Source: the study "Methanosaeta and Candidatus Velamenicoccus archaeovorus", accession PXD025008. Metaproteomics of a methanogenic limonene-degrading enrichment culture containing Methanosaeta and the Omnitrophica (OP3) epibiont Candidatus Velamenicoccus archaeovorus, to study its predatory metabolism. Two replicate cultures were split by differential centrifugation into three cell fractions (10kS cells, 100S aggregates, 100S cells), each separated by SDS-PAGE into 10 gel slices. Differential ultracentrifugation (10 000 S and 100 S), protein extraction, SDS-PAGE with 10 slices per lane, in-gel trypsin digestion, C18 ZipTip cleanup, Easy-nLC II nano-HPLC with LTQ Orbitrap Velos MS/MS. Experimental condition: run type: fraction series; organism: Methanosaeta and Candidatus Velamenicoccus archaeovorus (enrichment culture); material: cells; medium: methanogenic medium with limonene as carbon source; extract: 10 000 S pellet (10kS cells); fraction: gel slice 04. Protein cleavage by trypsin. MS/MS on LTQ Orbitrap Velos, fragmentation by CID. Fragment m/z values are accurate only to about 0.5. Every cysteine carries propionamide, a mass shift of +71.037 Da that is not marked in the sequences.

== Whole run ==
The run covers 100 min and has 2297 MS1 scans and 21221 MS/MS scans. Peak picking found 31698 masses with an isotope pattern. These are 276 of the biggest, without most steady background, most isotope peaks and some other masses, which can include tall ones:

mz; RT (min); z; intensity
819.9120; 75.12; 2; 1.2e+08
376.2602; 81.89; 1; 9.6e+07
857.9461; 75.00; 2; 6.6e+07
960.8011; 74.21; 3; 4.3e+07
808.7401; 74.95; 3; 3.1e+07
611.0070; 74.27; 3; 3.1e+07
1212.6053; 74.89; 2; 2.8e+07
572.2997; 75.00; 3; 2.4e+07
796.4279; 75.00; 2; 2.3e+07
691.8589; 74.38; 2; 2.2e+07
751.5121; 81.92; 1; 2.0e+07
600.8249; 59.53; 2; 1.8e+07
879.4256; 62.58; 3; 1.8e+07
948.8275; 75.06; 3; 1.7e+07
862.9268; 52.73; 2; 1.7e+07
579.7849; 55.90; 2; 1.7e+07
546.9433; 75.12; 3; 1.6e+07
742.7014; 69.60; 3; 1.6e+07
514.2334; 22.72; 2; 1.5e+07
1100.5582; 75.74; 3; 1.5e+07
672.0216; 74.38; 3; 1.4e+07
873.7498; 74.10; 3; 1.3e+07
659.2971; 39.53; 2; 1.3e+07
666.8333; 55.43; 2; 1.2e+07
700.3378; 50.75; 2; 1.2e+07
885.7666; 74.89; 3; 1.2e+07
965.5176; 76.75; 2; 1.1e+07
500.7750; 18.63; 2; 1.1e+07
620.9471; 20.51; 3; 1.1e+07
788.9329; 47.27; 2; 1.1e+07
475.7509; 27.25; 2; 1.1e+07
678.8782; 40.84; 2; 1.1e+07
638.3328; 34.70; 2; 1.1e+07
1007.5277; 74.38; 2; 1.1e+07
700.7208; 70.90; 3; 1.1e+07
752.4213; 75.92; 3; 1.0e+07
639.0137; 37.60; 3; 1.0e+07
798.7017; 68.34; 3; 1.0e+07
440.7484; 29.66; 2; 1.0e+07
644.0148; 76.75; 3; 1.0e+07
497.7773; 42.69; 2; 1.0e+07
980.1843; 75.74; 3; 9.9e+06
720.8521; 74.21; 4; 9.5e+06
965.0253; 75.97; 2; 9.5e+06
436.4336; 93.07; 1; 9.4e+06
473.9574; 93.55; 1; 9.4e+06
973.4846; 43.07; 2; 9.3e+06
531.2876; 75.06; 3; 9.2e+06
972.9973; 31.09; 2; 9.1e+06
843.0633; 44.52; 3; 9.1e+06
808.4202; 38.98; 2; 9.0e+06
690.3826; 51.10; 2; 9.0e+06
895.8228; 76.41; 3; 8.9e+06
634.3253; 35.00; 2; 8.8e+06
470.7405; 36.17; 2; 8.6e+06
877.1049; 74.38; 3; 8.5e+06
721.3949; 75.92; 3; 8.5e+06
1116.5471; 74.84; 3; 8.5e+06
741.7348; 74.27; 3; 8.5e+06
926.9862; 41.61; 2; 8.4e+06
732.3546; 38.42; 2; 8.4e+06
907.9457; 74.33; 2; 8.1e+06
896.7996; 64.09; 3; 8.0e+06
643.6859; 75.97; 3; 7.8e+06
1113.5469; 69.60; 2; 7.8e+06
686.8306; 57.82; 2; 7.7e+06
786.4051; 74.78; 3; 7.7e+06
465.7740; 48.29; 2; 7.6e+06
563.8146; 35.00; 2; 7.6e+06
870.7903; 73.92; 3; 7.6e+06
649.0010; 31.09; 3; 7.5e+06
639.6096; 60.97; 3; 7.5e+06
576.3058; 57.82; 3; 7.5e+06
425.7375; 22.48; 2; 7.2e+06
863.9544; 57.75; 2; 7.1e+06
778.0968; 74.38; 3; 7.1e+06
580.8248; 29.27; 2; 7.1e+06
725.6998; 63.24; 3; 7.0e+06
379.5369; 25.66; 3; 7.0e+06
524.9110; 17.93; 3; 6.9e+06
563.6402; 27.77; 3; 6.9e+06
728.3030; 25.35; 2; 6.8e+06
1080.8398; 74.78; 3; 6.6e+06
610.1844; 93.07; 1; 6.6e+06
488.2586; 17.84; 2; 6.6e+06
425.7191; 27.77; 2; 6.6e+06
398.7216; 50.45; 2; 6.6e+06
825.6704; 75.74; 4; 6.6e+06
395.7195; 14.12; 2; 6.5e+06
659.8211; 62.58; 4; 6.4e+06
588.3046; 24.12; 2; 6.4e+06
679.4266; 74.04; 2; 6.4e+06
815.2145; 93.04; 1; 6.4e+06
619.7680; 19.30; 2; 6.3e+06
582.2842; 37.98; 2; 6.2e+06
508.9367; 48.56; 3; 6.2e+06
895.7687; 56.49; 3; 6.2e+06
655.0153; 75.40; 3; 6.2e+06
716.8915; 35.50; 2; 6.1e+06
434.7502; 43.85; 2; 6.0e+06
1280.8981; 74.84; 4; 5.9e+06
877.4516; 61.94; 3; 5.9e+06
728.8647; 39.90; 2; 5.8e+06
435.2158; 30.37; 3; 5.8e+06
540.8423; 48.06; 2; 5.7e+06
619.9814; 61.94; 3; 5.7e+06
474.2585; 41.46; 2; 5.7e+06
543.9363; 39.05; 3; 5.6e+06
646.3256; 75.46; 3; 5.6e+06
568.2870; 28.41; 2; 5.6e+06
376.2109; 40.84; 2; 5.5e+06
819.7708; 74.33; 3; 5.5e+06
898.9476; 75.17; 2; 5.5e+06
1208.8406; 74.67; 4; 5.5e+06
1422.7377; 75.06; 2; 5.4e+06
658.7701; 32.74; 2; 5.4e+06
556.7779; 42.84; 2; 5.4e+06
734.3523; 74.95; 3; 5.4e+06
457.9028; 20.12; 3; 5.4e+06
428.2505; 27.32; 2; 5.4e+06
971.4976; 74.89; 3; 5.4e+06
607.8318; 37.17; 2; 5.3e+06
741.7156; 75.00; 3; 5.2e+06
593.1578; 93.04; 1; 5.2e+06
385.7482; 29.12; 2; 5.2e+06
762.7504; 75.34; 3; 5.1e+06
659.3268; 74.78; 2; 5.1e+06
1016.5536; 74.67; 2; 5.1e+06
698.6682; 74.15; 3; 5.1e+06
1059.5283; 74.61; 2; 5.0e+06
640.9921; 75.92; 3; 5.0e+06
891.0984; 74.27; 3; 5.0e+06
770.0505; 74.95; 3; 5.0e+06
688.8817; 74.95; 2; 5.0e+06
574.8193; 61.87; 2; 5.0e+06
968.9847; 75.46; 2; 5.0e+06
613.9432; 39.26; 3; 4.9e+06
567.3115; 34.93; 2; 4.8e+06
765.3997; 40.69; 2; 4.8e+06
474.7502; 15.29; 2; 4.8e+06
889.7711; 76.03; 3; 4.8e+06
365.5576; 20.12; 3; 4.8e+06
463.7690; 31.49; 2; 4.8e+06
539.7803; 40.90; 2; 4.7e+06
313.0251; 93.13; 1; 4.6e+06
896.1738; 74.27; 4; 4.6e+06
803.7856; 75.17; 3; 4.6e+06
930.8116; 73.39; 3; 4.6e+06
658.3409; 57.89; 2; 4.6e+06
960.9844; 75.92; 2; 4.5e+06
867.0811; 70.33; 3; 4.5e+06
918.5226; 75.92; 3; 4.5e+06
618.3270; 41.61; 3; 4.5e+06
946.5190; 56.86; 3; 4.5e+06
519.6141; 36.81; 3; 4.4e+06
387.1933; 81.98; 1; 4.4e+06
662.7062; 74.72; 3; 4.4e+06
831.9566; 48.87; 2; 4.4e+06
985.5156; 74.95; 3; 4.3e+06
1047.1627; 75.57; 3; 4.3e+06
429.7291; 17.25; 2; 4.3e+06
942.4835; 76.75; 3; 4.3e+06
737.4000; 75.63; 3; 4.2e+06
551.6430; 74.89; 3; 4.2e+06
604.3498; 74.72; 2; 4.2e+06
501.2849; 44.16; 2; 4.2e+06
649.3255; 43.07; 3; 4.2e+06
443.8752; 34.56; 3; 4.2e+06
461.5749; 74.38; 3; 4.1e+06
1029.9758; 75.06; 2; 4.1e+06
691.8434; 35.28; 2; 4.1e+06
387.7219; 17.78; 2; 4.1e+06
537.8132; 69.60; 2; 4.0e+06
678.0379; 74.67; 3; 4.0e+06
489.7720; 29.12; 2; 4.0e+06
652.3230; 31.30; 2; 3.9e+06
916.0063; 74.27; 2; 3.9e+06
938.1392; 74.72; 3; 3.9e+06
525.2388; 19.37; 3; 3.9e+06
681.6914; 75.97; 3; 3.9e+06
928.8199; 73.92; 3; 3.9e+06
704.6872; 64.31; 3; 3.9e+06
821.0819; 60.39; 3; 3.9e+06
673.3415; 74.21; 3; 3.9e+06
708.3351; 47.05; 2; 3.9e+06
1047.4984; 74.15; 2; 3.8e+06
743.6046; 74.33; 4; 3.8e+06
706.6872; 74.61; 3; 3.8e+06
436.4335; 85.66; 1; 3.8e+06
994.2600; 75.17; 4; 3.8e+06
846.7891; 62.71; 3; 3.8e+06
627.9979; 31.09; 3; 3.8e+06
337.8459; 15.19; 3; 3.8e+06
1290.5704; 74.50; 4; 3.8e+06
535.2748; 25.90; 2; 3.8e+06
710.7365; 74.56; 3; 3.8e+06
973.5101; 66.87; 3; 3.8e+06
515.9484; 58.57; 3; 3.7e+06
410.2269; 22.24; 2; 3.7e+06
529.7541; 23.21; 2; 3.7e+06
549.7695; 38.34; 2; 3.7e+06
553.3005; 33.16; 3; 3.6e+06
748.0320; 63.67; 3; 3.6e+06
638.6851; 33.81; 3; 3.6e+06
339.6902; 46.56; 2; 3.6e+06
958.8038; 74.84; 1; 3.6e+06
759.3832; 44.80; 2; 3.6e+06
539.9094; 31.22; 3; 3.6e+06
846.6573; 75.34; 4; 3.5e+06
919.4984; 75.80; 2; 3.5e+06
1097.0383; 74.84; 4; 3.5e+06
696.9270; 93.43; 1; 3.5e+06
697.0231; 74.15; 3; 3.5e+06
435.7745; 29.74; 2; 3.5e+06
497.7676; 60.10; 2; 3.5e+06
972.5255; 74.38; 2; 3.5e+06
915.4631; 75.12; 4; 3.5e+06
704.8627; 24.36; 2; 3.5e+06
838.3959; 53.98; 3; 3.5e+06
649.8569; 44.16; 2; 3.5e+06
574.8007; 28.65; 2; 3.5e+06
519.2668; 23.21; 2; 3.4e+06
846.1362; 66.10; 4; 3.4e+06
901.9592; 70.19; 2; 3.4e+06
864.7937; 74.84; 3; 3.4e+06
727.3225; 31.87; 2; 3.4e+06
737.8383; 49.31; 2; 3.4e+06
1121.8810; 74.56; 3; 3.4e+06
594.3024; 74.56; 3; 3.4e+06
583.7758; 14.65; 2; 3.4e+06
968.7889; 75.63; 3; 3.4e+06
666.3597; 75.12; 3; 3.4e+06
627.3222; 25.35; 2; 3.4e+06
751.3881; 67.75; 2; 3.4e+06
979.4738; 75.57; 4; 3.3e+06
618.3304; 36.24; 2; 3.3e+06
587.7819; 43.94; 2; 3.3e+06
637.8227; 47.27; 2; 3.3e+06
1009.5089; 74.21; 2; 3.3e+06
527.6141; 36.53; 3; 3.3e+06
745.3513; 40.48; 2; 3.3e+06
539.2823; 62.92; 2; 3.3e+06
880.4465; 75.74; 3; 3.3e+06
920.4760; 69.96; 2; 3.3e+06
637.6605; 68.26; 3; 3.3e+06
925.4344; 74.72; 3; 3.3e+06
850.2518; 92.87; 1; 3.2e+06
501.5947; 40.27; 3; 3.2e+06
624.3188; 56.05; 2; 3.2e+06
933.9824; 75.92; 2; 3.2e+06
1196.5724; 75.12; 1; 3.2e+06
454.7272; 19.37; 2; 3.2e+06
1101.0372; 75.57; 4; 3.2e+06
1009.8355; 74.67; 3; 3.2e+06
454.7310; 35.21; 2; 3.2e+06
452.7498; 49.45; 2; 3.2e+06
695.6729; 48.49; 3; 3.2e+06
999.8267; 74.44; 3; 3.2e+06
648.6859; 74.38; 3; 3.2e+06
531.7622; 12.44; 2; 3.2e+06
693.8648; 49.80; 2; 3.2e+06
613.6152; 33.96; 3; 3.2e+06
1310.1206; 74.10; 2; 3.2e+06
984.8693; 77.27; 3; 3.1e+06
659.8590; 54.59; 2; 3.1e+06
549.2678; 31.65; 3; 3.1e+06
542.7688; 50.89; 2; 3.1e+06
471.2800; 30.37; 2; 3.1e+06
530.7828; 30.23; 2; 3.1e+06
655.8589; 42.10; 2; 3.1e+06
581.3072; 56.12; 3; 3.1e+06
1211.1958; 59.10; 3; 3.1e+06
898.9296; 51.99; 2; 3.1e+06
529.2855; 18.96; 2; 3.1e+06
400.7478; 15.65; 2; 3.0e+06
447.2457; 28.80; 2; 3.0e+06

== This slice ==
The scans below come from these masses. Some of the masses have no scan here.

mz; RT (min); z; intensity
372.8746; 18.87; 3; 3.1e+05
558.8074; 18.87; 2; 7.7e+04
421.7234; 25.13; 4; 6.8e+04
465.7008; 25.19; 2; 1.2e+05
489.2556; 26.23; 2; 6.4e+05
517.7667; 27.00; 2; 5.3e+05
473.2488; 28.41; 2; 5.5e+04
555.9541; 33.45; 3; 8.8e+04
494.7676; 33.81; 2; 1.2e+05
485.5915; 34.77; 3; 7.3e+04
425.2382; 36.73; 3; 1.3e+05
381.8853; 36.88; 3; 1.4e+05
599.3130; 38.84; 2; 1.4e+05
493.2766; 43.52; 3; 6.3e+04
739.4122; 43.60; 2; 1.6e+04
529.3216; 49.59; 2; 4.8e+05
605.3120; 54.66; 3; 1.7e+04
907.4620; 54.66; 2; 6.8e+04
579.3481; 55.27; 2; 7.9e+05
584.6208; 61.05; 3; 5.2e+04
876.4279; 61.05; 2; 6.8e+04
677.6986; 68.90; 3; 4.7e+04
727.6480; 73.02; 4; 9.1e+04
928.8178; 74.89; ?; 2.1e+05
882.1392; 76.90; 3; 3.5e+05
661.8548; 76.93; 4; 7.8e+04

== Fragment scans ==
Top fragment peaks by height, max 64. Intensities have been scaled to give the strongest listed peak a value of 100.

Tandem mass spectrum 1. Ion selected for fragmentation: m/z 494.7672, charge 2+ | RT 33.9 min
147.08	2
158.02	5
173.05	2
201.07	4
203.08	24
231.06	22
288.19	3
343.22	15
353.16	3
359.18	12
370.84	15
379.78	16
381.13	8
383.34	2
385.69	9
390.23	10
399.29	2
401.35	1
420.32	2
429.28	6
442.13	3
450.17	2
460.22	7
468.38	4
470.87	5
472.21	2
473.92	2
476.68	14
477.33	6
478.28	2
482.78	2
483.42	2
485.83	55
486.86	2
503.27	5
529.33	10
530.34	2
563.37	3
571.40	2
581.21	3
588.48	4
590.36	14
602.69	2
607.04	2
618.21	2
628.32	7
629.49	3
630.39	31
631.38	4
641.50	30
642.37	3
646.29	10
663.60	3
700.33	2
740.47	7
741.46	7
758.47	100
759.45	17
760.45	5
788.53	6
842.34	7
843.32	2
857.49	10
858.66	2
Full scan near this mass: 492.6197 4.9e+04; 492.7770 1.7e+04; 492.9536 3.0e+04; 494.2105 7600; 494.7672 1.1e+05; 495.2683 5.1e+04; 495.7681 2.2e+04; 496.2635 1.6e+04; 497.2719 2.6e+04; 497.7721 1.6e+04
First choice: MVQTWPVK
Estimated confidence: 99%
Fragment assignments: {"758.47": "y6", "485.83": "prec-H2O 2+", "630.39": "y5", "203.08": "a2", "231.06": "b2", "759.45": "y6 13C", "379.78": "y6 2+", "370.84": "y6-H2O 2+", "343.22": "y3", "359.18": "b3", "529.33": "y4", "857.49": "y7", "646.29": "b5", "741.46": "y6-NH3", "740.47": "y6-H2O", "460.22": "b4", "628.32": "b5-H2O", "842.34": "b7", "429.28": "y7 2+", "631.38": "y5 13C", "629.49": "b5-H2O 13C", "442.13": "b4-H2O", "530.34": "y4 13C", "843.32": "b7 13C", "147.08": "y1", "858.66": "y7 13C"}

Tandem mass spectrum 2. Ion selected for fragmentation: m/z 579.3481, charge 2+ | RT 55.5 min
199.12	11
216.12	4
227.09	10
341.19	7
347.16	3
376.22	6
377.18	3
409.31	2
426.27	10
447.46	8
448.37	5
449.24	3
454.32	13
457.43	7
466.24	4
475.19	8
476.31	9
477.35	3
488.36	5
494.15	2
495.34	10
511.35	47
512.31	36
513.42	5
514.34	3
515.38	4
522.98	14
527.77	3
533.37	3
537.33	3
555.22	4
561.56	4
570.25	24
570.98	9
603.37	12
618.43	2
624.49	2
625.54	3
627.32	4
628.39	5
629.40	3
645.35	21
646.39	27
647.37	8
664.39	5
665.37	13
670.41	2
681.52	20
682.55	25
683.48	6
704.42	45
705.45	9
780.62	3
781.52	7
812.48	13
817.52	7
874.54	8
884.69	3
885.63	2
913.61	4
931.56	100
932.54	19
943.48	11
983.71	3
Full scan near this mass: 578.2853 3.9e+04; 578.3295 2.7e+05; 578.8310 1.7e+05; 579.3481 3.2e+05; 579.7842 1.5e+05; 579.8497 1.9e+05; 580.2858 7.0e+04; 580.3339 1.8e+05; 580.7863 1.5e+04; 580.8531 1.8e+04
First choice: LLGGLTDTLVR
Estimated confidence: 99%
Fragment assignments: {"931.56": "y9", "704.42": "y6", "570.25": "prec-H2O 2+", "932.54": "y9 13C", "522.98": "y10 2+", "454.32": "b5", "603.37": "y5", "199.12": "a2", "227.09": "b2", "705.45": "y6 13C", "874.54": "y8", "341.19": "b4", "817.52": "y7", "488.36": "y4", "466.24": "y9 2+", "913.61": "y9-H2O", "537.33": "b6-H2O", "983.71": "b10", "670.41": "b7", "409.31": "y7 2+"}

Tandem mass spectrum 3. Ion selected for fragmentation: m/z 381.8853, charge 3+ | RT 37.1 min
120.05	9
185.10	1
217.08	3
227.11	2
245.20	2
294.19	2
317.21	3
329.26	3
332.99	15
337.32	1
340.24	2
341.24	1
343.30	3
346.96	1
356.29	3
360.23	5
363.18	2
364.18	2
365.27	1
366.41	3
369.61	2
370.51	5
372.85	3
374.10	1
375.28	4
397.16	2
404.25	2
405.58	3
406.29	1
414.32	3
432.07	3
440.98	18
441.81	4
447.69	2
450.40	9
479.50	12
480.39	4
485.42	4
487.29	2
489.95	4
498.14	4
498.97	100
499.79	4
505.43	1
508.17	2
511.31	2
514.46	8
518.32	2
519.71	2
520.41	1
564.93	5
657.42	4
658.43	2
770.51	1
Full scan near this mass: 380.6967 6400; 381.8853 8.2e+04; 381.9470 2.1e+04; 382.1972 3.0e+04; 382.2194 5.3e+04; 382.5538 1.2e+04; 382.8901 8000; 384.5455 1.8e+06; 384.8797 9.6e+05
First choice: FPEIPKDGIK
Estimated confidence: 99%
Fragment assignments: {"498.97": "y9 2+", "332.99": "y9 3+", "450.40": "y8 2+", "120.05": "imm F", "657.42": "y6", "329.26": "y6 2+", "317.21": "y3", "245.20": "b2", "487.29": "b4", "658.43": "y6 13C"}

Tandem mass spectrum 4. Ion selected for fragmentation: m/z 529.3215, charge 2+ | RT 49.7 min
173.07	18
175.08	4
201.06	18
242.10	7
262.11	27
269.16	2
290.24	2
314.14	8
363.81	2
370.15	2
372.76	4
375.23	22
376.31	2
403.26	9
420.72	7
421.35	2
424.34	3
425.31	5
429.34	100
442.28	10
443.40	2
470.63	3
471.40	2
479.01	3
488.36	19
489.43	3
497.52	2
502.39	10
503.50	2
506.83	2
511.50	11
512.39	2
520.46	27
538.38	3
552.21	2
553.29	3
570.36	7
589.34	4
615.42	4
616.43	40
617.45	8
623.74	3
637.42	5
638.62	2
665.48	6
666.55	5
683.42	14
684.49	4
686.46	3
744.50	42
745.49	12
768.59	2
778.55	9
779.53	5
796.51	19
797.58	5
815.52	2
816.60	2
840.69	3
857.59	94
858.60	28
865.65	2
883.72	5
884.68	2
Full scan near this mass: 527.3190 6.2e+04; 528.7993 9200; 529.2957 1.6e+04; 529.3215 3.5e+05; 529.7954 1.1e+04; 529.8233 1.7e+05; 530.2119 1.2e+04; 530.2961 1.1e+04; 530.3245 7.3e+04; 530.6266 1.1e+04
First choice: TVLQQLISR
Estimated confidence: 99%
Fragment assignments: {"429.34": "y7 2+", "857.59": "y7", "744.50": "y6", "616.43": "y5", "858.60": "y7 13C", "262.11": "y2", "520.46": "prec-H2O 2+", "375.23": "y3", "796.51": "b7", "488.36": "y4", "201.06": "b2", "173.07": "a2", "683.42": "b6", "745.49": "y6 13C", "442.28": "b4", "778.55": "b7-H2O", "617.45": "y5 13C", "314.14": "b3", "570.36": "b5", "665.48": "b6-H2O", "425.31": "b4-NH3", "797.58": "b7 13C", "372.76": "y6 2+", "175.08": "y1", "684.49": "b6 13C", "479.01": "y8 2+", "424.34": "b4-H2O", "489.43": "y4 13C", "553.29": "b5-NH3", "865.65": "b8-H2O", "443.40": "b4 13C", "376.31": "y3 13C"}

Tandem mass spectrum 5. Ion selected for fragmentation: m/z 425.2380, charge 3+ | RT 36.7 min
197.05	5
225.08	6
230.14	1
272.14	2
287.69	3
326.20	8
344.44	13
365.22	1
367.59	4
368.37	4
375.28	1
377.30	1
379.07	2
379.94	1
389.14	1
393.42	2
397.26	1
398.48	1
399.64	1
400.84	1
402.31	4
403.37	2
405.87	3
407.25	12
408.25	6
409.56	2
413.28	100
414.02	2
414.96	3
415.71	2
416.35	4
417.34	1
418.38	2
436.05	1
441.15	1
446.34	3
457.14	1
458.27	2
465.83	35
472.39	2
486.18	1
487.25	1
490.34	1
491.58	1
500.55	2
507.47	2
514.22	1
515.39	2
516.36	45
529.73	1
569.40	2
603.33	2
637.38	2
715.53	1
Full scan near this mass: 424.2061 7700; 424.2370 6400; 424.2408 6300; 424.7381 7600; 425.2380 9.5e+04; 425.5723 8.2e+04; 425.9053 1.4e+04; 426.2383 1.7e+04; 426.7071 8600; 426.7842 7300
First choice: ELTDQLDIAKK
Estimated confidence: 99%
Fragment assignments: {"516.36": "y9 2+", "465.83": "y8 2+", "344.44": "y6 2+", "326.20": "b3-H2O", "225.08": "b2-H2O", "287.69": "y5 2+"}

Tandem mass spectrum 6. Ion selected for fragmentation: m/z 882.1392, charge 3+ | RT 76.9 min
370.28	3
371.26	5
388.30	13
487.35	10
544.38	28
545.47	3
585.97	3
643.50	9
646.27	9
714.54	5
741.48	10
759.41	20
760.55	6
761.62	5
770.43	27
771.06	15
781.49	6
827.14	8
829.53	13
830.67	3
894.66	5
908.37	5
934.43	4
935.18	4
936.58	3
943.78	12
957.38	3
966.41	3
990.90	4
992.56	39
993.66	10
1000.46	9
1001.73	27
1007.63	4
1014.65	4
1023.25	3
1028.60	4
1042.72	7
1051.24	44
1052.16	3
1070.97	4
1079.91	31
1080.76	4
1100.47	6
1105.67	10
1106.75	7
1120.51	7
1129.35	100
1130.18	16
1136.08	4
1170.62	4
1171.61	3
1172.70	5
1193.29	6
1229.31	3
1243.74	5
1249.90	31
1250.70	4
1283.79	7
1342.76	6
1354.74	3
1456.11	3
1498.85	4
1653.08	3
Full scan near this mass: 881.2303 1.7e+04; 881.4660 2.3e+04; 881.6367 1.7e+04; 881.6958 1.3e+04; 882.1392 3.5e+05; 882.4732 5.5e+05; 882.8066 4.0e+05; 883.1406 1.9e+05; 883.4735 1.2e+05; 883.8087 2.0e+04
First choice: GMGEASLLPTAAAIANAIYDAVGVQIK
Estimated confidence: 99%
Fragment assignments: {"1129.35": "b24 2+", "1051.24": "b22 2+", "992.56": "y9", "1079.91": "b23 2+", "1249.90": "b26 2+", "544.38": "y5", "1001.73": "b21 2+", "770.43": "b17 2+", "759.41": "b8", "388.30": "y3", "829.53": "y8", "943.78": "y19 2+", "993.66": "y9 13C", "1105.67": "y10", "487.35": "y4", "741.48": "b8-H2O", "1000.46": "y20 2+ or a11", "646.27": "b7", "643.50": "y6", "827.14": "b18 2+", "1106.75": "y10 13C", "1283.79": "b14", "1193.29": "b25 2+", "760.55": "b8 13C", "371.26": "y3-NH3", "714.54": "y7", "1170.62": "b13", "1028.60": "b11", "1171.61": "b13 13C", "1354.74": "b15", "830.67": "y8 13C", "585.97": "b13 2+", "370.28": "y3-H2O", "545.47": "y5 13C"}

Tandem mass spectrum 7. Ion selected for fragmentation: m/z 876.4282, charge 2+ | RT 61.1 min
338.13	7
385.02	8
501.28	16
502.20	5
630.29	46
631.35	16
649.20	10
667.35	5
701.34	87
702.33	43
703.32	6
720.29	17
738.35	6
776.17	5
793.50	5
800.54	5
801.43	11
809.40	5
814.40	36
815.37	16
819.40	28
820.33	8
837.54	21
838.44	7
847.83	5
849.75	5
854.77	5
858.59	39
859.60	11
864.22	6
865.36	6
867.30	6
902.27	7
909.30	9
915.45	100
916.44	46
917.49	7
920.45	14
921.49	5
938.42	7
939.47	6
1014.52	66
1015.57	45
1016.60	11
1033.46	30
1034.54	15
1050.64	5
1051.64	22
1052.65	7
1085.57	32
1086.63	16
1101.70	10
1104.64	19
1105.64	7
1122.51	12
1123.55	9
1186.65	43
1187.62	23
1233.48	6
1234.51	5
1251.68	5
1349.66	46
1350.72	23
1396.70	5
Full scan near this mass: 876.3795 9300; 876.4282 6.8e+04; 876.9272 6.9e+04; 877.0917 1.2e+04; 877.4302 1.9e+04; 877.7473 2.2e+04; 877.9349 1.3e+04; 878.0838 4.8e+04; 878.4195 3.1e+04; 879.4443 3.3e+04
First choice: ESSVYTAVTIAEYYR
Estimated confidence: 99%
Fragment assignments: {"915.45": "y7", "701.34": "y5", "1014.52": "y8", "916.44": "y7 13C", "630.29": "y4", "1349.66": "y11", "1015.57": "y8 13C", "702.33": "y5 13C", "1186.65": "y10", "814.40": "y6", "1085.57": "y9", "1033.46": "b10-H2O", "819.40": "b8-H2O", "1350.72": "y11 13C", "1187.62": "y10 13C", "1051.64": "b10", "837.54": "b8", "1104.64": "b11-H2O", "720.29": "b7-H2O", "1086.63": "y9 13C", "501.28": "y3", "631.35": "y4 13C", "815.37": "y6 13C", "1034.54": "b10-H2O 13C", "920.45": "b9-H2O", "1122.51": "b11", "649.20": "b6-H2O", "1123.55": "b11 13C", "820.33": "b8-H2O 13C", "1105.64": "b11-H2O 13C", "938.42": "b9", "1052.65": "b10 13C", "838.44": "b8 13C", "338.13": "y2", "738.35": "b7", "809.40": "a8", "1251.68": "b12", "667.35": "b6", "921.49": "b9-H2O 13C", "502.20": "y3 13C", "1396.70": "b13-H2O"}

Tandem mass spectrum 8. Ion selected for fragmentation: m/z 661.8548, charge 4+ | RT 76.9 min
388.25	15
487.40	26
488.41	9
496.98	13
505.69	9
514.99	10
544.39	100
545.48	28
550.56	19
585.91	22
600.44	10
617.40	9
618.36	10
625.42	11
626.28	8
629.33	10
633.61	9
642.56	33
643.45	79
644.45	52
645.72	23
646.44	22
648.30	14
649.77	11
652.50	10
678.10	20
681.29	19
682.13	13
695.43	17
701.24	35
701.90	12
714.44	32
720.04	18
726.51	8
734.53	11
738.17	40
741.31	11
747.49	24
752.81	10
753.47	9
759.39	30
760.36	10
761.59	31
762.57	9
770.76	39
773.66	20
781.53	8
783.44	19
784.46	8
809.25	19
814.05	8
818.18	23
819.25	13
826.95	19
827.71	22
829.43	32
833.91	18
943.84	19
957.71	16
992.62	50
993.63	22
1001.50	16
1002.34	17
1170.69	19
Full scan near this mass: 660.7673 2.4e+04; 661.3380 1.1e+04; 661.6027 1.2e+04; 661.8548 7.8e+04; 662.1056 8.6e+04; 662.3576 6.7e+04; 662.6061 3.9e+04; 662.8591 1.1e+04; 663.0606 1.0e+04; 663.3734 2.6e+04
Same neutral mass as scan 6, in a different charge state and at about the same time. The peaks in common include that scan's y3, y4, y5, y6, y7, y8, y9 and y19 2+.
First choice: GMGEASLLPTAAAIANAIYDAVGVQIK
Estimated confidence: 99%
Fragment assignments: {"544.39": "y5", "643.45": "y6", "992.62": "y9", "738.17": "y14 2+", "770.76": "b17 2+", "642.56": "b14 2+", "714.44": "y7", "829.43": "y8", "761.59": "b17-H2O 2+", "759.39": "b8", "545.48": "y5 13C", "487.40": "y4", "993.63": "y9 13C", "585.91": "b13 2+", "678.10": "b15 2+", "773.66": "y15 2+", "826.95": "b18 2+", "943.84": "y19 2+", "809.25": "y16 2+", "1170.69": "b13", "1001.50": "b21 2+", "388.25": "y3", "496.98": "y9 2+", "625.42": "y6-H2O", "618.36": "a7", "760.36": "b8 13C", "488.41": "y4 13C"}

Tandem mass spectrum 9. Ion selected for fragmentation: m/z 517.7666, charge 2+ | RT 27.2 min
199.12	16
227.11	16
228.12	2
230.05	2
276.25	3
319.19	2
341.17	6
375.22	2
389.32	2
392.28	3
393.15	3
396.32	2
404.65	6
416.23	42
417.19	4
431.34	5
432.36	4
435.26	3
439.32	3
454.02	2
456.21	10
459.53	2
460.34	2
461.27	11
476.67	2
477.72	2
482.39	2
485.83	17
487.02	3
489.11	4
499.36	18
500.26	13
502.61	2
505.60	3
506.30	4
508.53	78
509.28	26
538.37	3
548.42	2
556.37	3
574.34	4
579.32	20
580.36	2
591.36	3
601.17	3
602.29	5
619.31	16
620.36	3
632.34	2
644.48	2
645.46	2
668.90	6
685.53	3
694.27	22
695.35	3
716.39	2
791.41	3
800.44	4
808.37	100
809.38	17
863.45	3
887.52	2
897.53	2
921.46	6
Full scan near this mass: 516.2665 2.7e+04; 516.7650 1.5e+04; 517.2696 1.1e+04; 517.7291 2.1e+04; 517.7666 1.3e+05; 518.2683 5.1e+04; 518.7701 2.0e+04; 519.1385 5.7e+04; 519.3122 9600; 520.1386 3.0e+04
First choice: ILNDYPGSR
Estimated confidence: 99%
Fragment assignments: {"808.37": "y7", "508.53": "prec-H2O 2+", "416.23": "y4", "694.27": "y6", "579.32": "y5", "809.38": "y7 13C", "227.11": "b2", "619.31": "b5", "199.12": "a2", "461.27": "y8 2+", "456.21": "b4", "921.46": "y8", "404.65": "y7 2+", "341.17": "b3", "602.29": "b5-NH3", "417.19": "y4 13C", "591.36": "a5", "791.41": "y7-NH3", "620.36": "b5 13C", "695.35": "y6 13C", "319.19": "y3", "580.36": "y5 13C", "716.39": "b6"}

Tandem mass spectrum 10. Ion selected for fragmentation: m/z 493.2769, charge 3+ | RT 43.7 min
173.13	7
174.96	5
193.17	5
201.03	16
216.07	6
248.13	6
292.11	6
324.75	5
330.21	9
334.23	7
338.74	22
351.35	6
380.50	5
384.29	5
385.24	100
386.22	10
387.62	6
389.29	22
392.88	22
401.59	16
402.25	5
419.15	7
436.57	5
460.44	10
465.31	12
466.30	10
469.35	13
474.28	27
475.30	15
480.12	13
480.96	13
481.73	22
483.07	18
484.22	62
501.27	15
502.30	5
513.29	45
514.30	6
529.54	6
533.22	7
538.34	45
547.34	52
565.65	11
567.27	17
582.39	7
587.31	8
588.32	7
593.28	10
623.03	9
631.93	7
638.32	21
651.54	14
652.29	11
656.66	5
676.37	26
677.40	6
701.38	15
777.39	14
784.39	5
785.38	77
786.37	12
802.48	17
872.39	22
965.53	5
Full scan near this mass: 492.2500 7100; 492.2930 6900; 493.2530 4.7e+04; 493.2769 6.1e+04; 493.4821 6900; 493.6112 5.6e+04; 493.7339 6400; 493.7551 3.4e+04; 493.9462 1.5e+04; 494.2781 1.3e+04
First choice: SKVWSLTYQPIR
Estimated confidence: 99%
Fragment assignments: {"385.24": "y3", "484.22": "b4-NH3", "547.34": "b9 2+", "513.29": "y4", "538.34": "b9-H2O 2+", "474.28": "b8-H2O 2+", "676.37": "y5", "338.74": "y5 2+", "392.88": "b7-H2O 2+", "389.29": "y6 2+", "802.48": "b7", "401.59": "b7 2+", "501.27": "b4", "701.38": "b6", "777.39": "y6", "652.29": "b11 2+", "386.22": "y3 13C", "623.03": "y10-H2O 2+", "587.31": "b10-NH3 2+ or b10-H2O 2+", "588.32": "b5", "582.39": "y9 2+", "631.93": "y10 2+", "351.35": "b6 2+", "216.07": "b2", "677.40": "y5 13C", "514.30": "y4 13C", "193.17": "y3 2+", "965.53": "b8", "784.39": "b7-H2O", "174.96": "y1", "502.30": "b4 13C"}

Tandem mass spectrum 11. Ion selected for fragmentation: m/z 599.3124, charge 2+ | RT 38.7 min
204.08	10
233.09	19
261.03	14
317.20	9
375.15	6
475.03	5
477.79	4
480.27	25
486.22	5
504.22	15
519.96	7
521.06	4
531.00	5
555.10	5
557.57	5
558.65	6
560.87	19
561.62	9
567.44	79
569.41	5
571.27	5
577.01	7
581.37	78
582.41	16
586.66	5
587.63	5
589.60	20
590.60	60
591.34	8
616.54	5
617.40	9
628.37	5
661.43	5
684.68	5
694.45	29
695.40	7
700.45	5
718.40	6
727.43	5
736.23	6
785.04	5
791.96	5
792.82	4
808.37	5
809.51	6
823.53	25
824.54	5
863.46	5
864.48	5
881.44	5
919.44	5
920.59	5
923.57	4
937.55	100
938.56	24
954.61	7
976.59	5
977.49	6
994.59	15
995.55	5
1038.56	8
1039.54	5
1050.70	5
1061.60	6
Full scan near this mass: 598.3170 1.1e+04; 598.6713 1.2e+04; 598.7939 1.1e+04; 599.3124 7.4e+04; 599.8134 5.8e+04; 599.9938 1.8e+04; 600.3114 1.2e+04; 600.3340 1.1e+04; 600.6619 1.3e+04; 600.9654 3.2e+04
First choice: M[Oxidation]INEITYLGK
Estimated confidence: 99%
Fragment assignments: {"937.55": "y8", "581.37": "y5", "590.60": "prec-H2O 2+", "694.45": "y6", "823.53": "y7", "480.27": "y4", "938.56": "y8 13C", "233.09": "a2", "582.41": "y5 13C", "994.59": "b8", "504.22": "b4", "261.03": "b2", "204.08": "y2", "317.20": "y3", "617.40": "b5", "695.40": "y6 13C", "375.15": "b3", "718.40": "b6", "977.49": "b8-NH3", "920.59": "y8-NH3", "863.46": "b7-H2O", "881.44": "b7", "976.59": "b8-H2O", "919.44": "y8-H2O", "486.22": "b4-H2O", "1050.70": "y9", "700.45": "b6-H2O", "995.55": "b8 13C", "824.54": "y7 13C"}

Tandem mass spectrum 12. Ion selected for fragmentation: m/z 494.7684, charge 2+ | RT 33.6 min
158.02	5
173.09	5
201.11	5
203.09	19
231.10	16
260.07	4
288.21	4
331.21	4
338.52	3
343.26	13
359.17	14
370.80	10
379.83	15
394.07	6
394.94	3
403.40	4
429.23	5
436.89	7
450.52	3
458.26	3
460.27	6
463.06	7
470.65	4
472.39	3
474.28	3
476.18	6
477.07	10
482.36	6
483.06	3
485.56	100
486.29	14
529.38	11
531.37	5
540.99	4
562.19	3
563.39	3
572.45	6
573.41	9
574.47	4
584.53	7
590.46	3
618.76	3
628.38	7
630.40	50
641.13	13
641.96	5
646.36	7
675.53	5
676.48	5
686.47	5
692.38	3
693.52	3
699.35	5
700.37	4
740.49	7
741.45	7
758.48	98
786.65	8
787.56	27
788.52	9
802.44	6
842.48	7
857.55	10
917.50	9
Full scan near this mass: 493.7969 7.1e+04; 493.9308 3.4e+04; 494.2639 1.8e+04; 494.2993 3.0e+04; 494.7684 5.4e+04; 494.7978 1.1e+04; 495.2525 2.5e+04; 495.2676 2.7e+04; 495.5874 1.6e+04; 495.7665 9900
The same precursor as scan 1 and at about the same time. Shared peaks include that scan's b5, b7, y3, y4, y5, y6, y6 2+ and y7.
First choice: MVQTWPVK
Estimated confidence: 99%
Fragment assignments: {"485.56": "prec-H2O 2+", "758.48": "y6", "630.40": "y5", "203.09": "a2", "231.10": "b2", "379.83": "y6 2+", "359.17": "b3", "343.26": "y3", "529.38": "y4", "857.55": "y7", "370.80": "y6-H2O 2+", "628.38": "b5-H2O", "842.48": "b7", "740.49": "y6-H2O", "646.36": "b5", "460.27": "b4", "331.21": "a3"}

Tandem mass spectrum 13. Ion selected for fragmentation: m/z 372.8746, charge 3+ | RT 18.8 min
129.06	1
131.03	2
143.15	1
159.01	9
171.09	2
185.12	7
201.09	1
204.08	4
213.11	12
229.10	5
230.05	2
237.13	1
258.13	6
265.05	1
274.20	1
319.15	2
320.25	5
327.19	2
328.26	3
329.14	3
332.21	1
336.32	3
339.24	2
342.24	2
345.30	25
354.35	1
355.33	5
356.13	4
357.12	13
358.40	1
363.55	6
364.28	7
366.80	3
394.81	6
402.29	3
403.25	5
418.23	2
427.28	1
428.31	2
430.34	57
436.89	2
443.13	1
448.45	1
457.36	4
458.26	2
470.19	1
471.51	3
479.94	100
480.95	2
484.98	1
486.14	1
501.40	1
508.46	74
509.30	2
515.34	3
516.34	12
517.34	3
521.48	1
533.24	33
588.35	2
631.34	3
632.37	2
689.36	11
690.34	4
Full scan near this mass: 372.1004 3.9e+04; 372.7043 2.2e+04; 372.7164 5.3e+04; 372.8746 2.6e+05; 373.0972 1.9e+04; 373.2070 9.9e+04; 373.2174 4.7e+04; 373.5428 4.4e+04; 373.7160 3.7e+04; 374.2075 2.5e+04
First choice: TGVAVPMKEGK
Estimated confidence: 99%
Fragment assignments: {"479.94": "y9 2+", "508.46": "y10 2+", "430.34": "y8 2+", "345.30": "y6 2+", "689.36": "y6", "159.01": "b2", "258.13": "b3", "394.81": "y7 2+", "457.36": "b9 2+", "204.08": "y2", "690.34": "y6 13C", "329.14": "b4", "131.03": "a2"}

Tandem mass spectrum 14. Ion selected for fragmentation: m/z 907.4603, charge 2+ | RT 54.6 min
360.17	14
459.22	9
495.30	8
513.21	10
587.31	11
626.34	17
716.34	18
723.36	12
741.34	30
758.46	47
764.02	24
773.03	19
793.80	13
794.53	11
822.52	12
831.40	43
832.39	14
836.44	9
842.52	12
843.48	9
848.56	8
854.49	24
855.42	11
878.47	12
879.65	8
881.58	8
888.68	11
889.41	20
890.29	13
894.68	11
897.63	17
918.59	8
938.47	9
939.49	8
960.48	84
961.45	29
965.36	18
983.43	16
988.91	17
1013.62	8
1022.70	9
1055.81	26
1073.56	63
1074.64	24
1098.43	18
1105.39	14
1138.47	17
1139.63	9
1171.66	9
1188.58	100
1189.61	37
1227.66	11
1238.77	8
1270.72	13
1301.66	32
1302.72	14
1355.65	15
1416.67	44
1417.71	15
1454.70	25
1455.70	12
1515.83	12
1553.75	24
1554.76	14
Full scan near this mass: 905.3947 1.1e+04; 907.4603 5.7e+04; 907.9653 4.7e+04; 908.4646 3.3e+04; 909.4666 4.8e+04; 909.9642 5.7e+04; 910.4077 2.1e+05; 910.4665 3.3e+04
First choice: LGVQDLDIEDEQVVNK
Estimated confidence: 99%
Fragment assignments: {"1188.58": "y10", "960.48": "y8", "1073.56": "y9", "1416.67": "y12", "831.40": "y7", "1189.61": "y10 13C", "1301.66": "y11", "741.34": "b7", "961.45": "y8 13C", "1454.70": "b13", "1553.75": "b14", "854.49": "b8", "1074.64": "y9 13C", "773.03": "y13 2+", "716.34": "y6", "1098.43": "b10", "626.34": "b6", "983.43": "b9", "1355.65": "b12", "1417.71": "y12 13C", "1302.72": "y11 13C", "1554.76": "b14 13C", "360.17": "y3", "832.39": "y7 13C", "822.52": "y14 2+", "723.36": "b7-H2O", "1455.70": "b13 13C", "855.42": "b8 13C", "1227.66": "b11", "587.31": "y5", "513.21": "b5", "836.44": "b8-H2O", "459.22": "y4", "495.30": "b5-H2O"}

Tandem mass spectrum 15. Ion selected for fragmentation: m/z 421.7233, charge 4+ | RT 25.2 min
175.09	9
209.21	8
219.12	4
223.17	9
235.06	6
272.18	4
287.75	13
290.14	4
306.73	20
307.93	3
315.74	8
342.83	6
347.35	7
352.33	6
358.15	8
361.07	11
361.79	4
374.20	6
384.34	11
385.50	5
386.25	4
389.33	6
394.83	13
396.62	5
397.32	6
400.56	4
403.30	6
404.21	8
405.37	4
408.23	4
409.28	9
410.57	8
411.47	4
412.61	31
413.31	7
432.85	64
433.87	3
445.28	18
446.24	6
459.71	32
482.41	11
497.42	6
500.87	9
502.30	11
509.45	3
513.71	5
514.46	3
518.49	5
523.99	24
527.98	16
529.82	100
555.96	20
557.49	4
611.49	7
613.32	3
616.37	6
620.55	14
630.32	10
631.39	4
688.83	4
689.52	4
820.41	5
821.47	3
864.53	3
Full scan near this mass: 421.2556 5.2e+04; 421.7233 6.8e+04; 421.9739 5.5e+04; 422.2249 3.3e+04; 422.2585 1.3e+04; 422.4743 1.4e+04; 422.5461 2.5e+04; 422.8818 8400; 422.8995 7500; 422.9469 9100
First choice: PPLHEFVPHQQQAR
Estimated confidence: 99%
Fragment assignments: {"529.82": "y13 3+", "432.85": "y7 2+", "459.71": "b8 2+ or y11 3+", "555.96": "y9 2+", "445.28": "b4", "527.98": "b9 2+", "620.55": "y10 2+", "287.75": "b5 2+", "502.30": "y4", "482.41": "y8 2+", "361.07": "b6 2+", "384.34": "y6 2+", "630.32": "y5", "175.09": "y1", "223.17": "b4 2+", "410.57": "b7 2+", "315.74": "y5 2+", "446.24": "b4 13C", "374.20": "y3", "820.41": "b7", "688.83": "y11 2+", "631.39": "y5 13C", "864.53": "y7", "821.47": "b7 13C"}

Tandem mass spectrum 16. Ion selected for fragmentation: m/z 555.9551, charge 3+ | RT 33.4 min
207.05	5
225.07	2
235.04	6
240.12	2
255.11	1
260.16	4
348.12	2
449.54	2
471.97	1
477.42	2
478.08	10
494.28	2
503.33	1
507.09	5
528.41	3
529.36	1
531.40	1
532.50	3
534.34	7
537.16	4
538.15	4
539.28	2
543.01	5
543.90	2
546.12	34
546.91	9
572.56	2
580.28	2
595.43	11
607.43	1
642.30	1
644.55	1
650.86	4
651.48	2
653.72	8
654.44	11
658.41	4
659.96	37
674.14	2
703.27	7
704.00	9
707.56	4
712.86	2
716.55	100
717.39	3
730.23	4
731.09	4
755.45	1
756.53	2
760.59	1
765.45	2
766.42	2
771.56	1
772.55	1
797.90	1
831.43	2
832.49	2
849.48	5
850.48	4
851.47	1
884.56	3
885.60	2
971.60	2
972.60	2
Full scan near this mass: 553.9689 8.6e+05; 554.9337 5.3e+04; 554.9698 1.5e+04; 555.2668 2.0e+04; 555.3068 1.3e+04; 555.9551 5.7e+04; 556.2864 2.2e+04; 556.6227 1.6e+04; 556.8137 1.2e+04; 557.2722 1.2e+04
First choice: AYIESGTYHTSPLVK
Estimated confidence: 90%
Fragment assignments: {"716.55": "y13 2+", "659.96": "y12 2+", "546.12": "b5-H2O", "654.44": "b12 2+", "595.43": "y11 2+", "478.08": "y13 3+", "235.04": "b2", "207.05": "a2", "650.86": "y12-H2O 2+"}

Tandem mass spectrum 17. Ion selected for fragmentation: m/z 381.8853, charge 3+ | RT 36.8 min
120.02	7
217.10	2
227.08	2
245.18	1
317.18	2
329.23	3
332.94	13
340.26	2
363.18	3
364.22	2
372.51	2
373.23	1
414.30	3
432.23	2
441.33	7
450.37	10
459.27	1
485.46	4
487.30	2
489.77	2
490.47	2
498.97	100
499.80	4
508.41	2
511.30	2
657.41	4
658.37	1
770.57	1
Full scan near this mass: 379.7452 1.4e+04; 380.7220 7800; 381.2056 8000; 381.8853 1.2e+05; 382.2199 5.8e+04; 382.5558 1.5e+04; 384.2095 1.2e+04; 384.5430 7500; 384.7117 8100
The same precursor as scan 3 and at about the same time. Shared peaks include that scan's b2, b4, y3, y6, y6 2+, y8 2+, y9 2+ and y9 3+.
First choice: FPEIPKDGIK
Estimated confidence: 99%
Fragment assignments: {"498.97": "y9 2+", "332.94": "y9 3+", "450.37": "y8 2+", "441.33": "y8-H2O 2+", "657.41": "y6", "329.23": "y6 2+", "489.77": "y9-H2O 2+", "487.30": "b4", "432.23": "y4", "317.18": "y3", "245.18": "b2", "658.37": "y6 13C", "770.57": "y7"}

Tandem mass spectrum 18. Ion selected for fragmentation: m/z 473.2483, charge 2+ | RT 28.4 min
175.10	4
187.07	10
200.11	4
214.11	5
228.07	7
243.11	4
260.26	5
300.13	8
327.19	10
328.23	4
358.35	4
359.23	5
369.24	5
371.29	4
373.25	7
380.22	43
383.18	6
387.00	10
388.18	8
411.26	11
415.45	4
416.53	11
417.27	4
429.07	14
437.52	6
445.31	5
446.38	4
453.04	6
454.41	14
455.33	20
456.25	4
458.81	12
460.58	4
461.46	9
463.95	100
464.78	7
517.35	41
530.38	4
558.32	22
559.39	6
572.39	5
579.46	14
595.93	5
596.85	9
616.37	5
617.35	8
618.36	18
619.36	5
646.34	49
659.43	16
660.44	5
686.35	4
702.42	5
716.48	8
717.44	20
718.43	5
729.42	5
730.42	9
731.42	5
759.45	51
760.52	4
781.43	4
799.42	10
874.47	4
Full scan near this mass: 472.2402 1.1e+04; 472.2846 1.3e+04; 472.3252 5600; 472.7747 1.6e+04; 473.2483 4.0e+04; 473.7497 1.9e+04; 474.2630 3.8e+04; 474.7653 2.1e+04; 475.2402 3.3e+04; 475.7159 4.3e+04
First choice: ADLEEQLK
Estimated confidence: 99%
Fragment assignments: {"463.95": "prec-H2O 2+", "759.45": "y6", "646.34": "y5", "380.22": "y6 2+", "517.35": "y4", "558.32": "b5", "429.07": "b4 or y7-H2O 2+", "411.26": "b4-H2O", "799.42": "b7", "187.07": "b2", "300.13": "b3", "559.39": "b5 13C", "260.26": "y2", "874.47": "y7", "781.43": "b7-H2O", "760.52": "y6 13C", "686.35": "b6"}

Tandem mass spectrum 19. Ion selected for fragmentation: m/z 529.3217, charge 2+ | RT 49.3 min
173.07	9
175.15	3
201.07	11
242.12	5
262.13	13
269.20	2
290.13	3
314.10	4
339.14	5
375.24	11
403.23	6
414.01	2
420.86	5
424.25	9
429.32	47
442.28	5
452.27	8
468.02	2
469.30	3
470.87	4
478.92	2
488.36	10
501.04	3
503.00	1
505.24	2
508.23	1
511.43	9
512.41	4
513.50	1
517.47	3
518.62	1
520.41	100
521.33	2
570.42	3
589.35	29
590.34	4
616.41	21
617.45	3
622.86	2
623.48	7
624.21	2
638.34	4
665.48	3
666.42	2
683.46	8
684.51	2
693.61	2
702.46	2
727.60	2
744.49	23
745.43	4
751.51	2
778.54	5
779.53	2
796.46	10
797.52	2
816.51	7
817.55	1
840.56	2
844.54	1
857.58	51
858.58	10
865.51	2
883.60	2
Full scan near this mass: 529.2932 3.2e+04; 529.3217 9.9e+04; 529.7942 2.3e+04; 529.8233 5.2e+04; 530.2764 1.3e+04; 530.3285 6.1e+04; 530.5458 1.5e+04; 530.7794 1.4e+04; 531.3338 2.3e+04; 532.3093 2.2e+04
The same precursor as scan 4 and at about the same time. Recurring here: that scan's y1, y2, y3, y4, y5, y6, y7 and y7 2+.
First choice: TVLQQLISR
Estimated confidence: 99%
Fragment assignments: {"520.41": "prec-H2O 2+", "857.58": "y7", "429.32": "y7 2+", "744.49": "y6", "616.41": "y5", "262.13": "y2", "375.24": "y3", "201.07": "b2", "488.36": "y4", "858.58": "y7 13C", "796.46": "b7", "173.07": "a2", "424.25": "b4-H2O", "683.46": "b6", "778.54": "b7-H2O", "442.28": "b4", "314.10": "b3", "745.43": "y6 13C", "570.42": "b5", "665.48": "b6-H2O", "617.45": "y5 13C", "175.15": "y1", "840.56": "y7-NH3", "883.60": "b8", "797.52": "b7 13C", "684.51": "b6 13C"}

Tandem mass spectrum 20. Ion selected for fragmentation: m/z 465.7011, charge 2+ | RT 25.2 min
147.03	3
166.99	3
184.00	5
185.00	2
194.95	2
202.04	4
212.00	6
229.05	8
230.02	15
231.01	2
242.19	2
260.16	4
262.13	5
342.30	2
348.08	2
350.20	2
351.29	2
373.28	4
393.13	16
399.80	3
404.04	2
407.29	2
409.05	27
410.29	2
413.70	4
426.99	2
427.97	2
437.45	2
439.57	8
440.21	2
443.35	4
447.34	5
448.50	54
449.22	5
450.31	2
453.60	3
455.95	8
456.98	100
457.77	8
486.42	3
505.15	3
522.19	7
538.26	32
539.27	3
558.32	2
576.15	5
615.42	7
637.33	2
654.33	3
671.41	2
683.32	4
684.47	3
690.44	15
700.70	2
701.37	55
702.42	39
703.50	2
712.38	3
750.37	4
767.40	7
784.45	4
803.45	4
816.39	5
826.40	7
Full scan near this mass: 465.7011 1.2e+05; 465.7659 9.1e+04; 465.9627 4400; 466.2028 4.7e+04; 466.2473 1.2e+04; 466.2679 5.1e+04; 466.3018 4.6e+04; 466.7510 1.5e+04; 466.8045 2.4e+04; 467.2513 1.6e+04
First choice: NDYEFSR
Estimated confidence: 99%
Fragment assignments: {"456.98": "prec-H2O 2+", "701.37": "y5", "538.26": "y4", "409.05": "y3 or y6 2+", "393.13": "b3", "230.02": "b2", "522.19": "b4", "212.00": "b2-H2O", "816.39": "y6", "262.13": "y2", "683.32": "y5-H2O", "202.04": "a2", "505.15": "b4-NH3", "539.27": "y4 13C"}

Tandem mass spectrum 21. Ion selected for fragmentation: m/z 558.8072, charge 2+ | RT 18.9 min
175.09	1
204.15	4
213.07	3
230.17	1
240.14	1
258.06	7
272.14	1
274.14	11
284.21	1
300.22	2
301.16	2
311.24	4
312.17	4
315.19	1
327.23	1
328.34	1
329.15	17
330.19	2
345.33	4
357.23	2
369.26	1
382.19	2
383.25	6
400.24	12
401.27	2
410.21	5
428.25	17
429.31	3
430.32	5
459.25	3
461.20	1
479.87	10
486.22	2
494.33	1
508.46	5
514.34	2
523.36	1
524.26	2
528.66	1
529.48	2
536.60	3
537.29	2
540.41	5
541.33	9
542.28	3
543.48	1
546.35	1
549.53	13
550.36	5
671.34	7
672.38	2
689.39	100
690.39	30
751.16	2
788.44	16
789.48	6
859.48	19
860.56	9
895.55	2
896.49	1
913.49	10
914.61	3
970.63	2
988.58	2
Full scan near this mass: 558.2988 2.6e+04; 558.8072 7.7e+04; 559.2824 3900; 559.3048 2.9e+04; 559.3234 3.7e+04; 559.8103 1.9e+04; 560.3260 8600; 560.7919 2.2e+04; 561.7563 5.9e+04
Same neutral mass as scan 13, at another charge and at about the same time. Recurring here: that scan's b3, b4, y2, y6, y6 2+, y8 2+, y9 2+ and y10 2+.
First choice: TGVAVPMKEGK
Estimated confidence: 99%
Fragment assignments: {"689.39": "y6", "690.39": "y6 13C", "859.48": "y8", "428.25": "b5", "329.15": "b4", "788.44": "y7", "549.53": "prec-H2O 2+", "400.24": "a5", "479.87": "y9 2+", "913.49": "b9", "860.56": "y8 13C", "258.06": "b3", "671.34": "y6-H2O", "789.48": "y7 13C", "430.32": "y8 2+", "410.21": "b5-H2O", "508.46": "y10 2+", "311.24": "b4-H2O", "345.33": "y6 2+", "204.15": "y2", "914.61": "b9 13C", "429.31": "b5 13C", "301.16": "a4"}

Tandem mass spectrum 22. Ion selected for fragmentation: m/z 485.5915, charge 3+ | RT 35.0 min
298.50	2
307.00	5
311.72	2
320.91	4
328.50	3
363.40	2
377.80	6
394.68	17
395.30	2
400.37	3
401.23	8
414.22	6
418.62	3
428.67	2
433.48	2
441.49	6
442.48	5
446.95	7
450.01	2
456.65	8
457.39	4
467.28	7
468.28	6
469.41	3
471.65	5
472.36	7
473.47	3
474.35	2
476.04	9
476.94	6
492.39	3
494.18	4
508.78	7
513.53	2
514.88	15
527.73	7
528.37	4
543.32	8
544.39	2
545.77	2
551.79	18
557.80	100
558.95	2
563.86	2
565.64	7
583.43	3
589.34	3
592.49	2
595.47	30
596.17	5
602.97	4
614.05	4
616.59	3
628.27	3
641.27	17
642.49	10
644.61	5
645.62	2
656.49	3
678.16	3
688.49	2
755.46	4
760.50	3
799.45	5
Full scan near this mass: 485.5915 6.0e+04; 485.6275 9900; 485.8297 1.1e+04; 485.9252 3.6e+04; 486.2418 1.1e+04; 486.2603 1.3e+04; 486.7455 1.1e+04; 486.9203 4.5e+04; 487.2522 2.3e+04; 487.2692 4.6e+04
First choice: DIDREAVLAAPER
Estimated confidence: 99%
Fragment assignments: {"641.27": "b12 2+", "401.23": "y3", "543.32": "y5", "799.45": "b7", "755.46": "y7", "656.49": "y6", "544.39": "y5 13C"}

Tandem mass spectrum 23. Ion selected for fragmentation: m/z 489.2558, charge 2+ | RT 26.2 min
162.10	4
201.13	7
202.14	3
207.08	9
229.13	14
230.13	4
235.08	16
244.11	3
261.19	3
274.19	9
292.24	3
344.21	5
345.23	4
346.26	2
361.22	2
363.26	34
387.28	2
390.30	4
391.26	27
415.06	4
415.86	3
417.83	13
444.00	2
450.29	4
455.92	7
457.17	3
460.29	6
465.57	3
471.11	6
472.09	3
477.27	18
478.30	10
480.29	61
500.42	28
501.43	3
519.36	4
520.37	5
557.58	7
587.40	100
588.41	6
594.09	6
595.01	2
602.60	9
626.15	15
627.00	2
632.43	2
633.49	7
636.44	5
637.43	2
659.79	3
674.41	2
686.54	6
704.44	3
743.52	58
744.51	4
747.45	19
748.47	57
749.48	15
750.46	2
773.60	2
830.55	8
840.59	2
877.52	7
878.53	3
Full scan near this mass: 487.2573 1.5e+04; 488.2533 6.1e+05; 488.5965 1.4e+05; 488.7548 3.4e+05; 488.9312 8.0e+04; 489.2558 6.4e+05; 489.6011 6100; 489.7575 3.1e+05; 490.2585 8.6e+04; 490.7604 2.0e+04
First choice: FSGVSPEVR
Estimated confidence: 99%
Fragment assignments: {"587.40": "y5", "480.29": "prec-H2O 2+", "743.52": "y7", "363.26": "y7-H2O 2+ or a4", "500.42": "y4", "391.26": "b4", "235.08": "b2", "478.30": "b5", "274.19": "b3-H2O or y2", "207.08": "a2", "830.55": "y8", "588.41": "y5 13C", "686.54": "y6", "460.29": "b5-H2O", "744.51": "y7 13C", "450.29": "a5", "501.43": "y4 13C", "704.44": "b7", "292.24": "b3"}

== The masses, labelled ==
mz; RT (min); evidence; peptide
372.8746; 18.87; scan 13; TGVAVPMKEGK
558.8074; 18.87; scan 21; TGVAVPMKEGK
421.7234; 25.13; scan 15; PPLHEFVPHQQQAR
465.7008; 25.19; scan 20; NDYEFSR
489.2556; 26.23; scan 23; FSGVSPEVR
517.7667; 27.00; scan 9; ILNDYPGSR
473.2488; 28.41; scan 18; ADLEEQLK
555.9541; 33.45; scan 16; AYIESGTYHTSPLVK
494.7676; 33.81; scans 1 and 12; MVQTWPVK
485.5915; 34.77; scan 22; DIDREAVLAAPER
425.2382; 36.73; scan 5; ELTDQLDIAKK
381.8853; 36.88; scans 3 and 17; FPEIPKDGIK
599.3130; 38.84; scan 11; M[Oxidation]INEITYLGK
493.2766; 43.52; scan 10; SKVWSLTYQPIR
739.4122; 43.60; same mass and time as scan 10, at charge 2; SKVWSLTYQPIR
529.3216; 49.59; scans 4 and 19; TVLQQLISR
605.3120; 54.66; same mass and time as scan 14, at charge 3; LGVQDLDIEDEQVVNK
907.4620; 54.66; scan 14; LGVQDLDIEDEQVVNK
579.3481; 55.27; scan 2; LLGGLTDTLVR
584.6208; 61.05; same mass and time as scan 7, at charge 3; ESSVYTAVTIAEYYR
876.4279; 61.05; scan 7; ESSVYTAVTIAEYYR
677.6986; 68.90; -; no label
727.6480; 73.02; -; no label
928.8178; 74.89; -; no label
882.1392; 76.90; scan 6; GMGEASLLPTAAAIANAIYDAVGVQIK
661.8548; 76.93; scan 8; GMGEASLLPTAAAIANAIYDAVGVQIK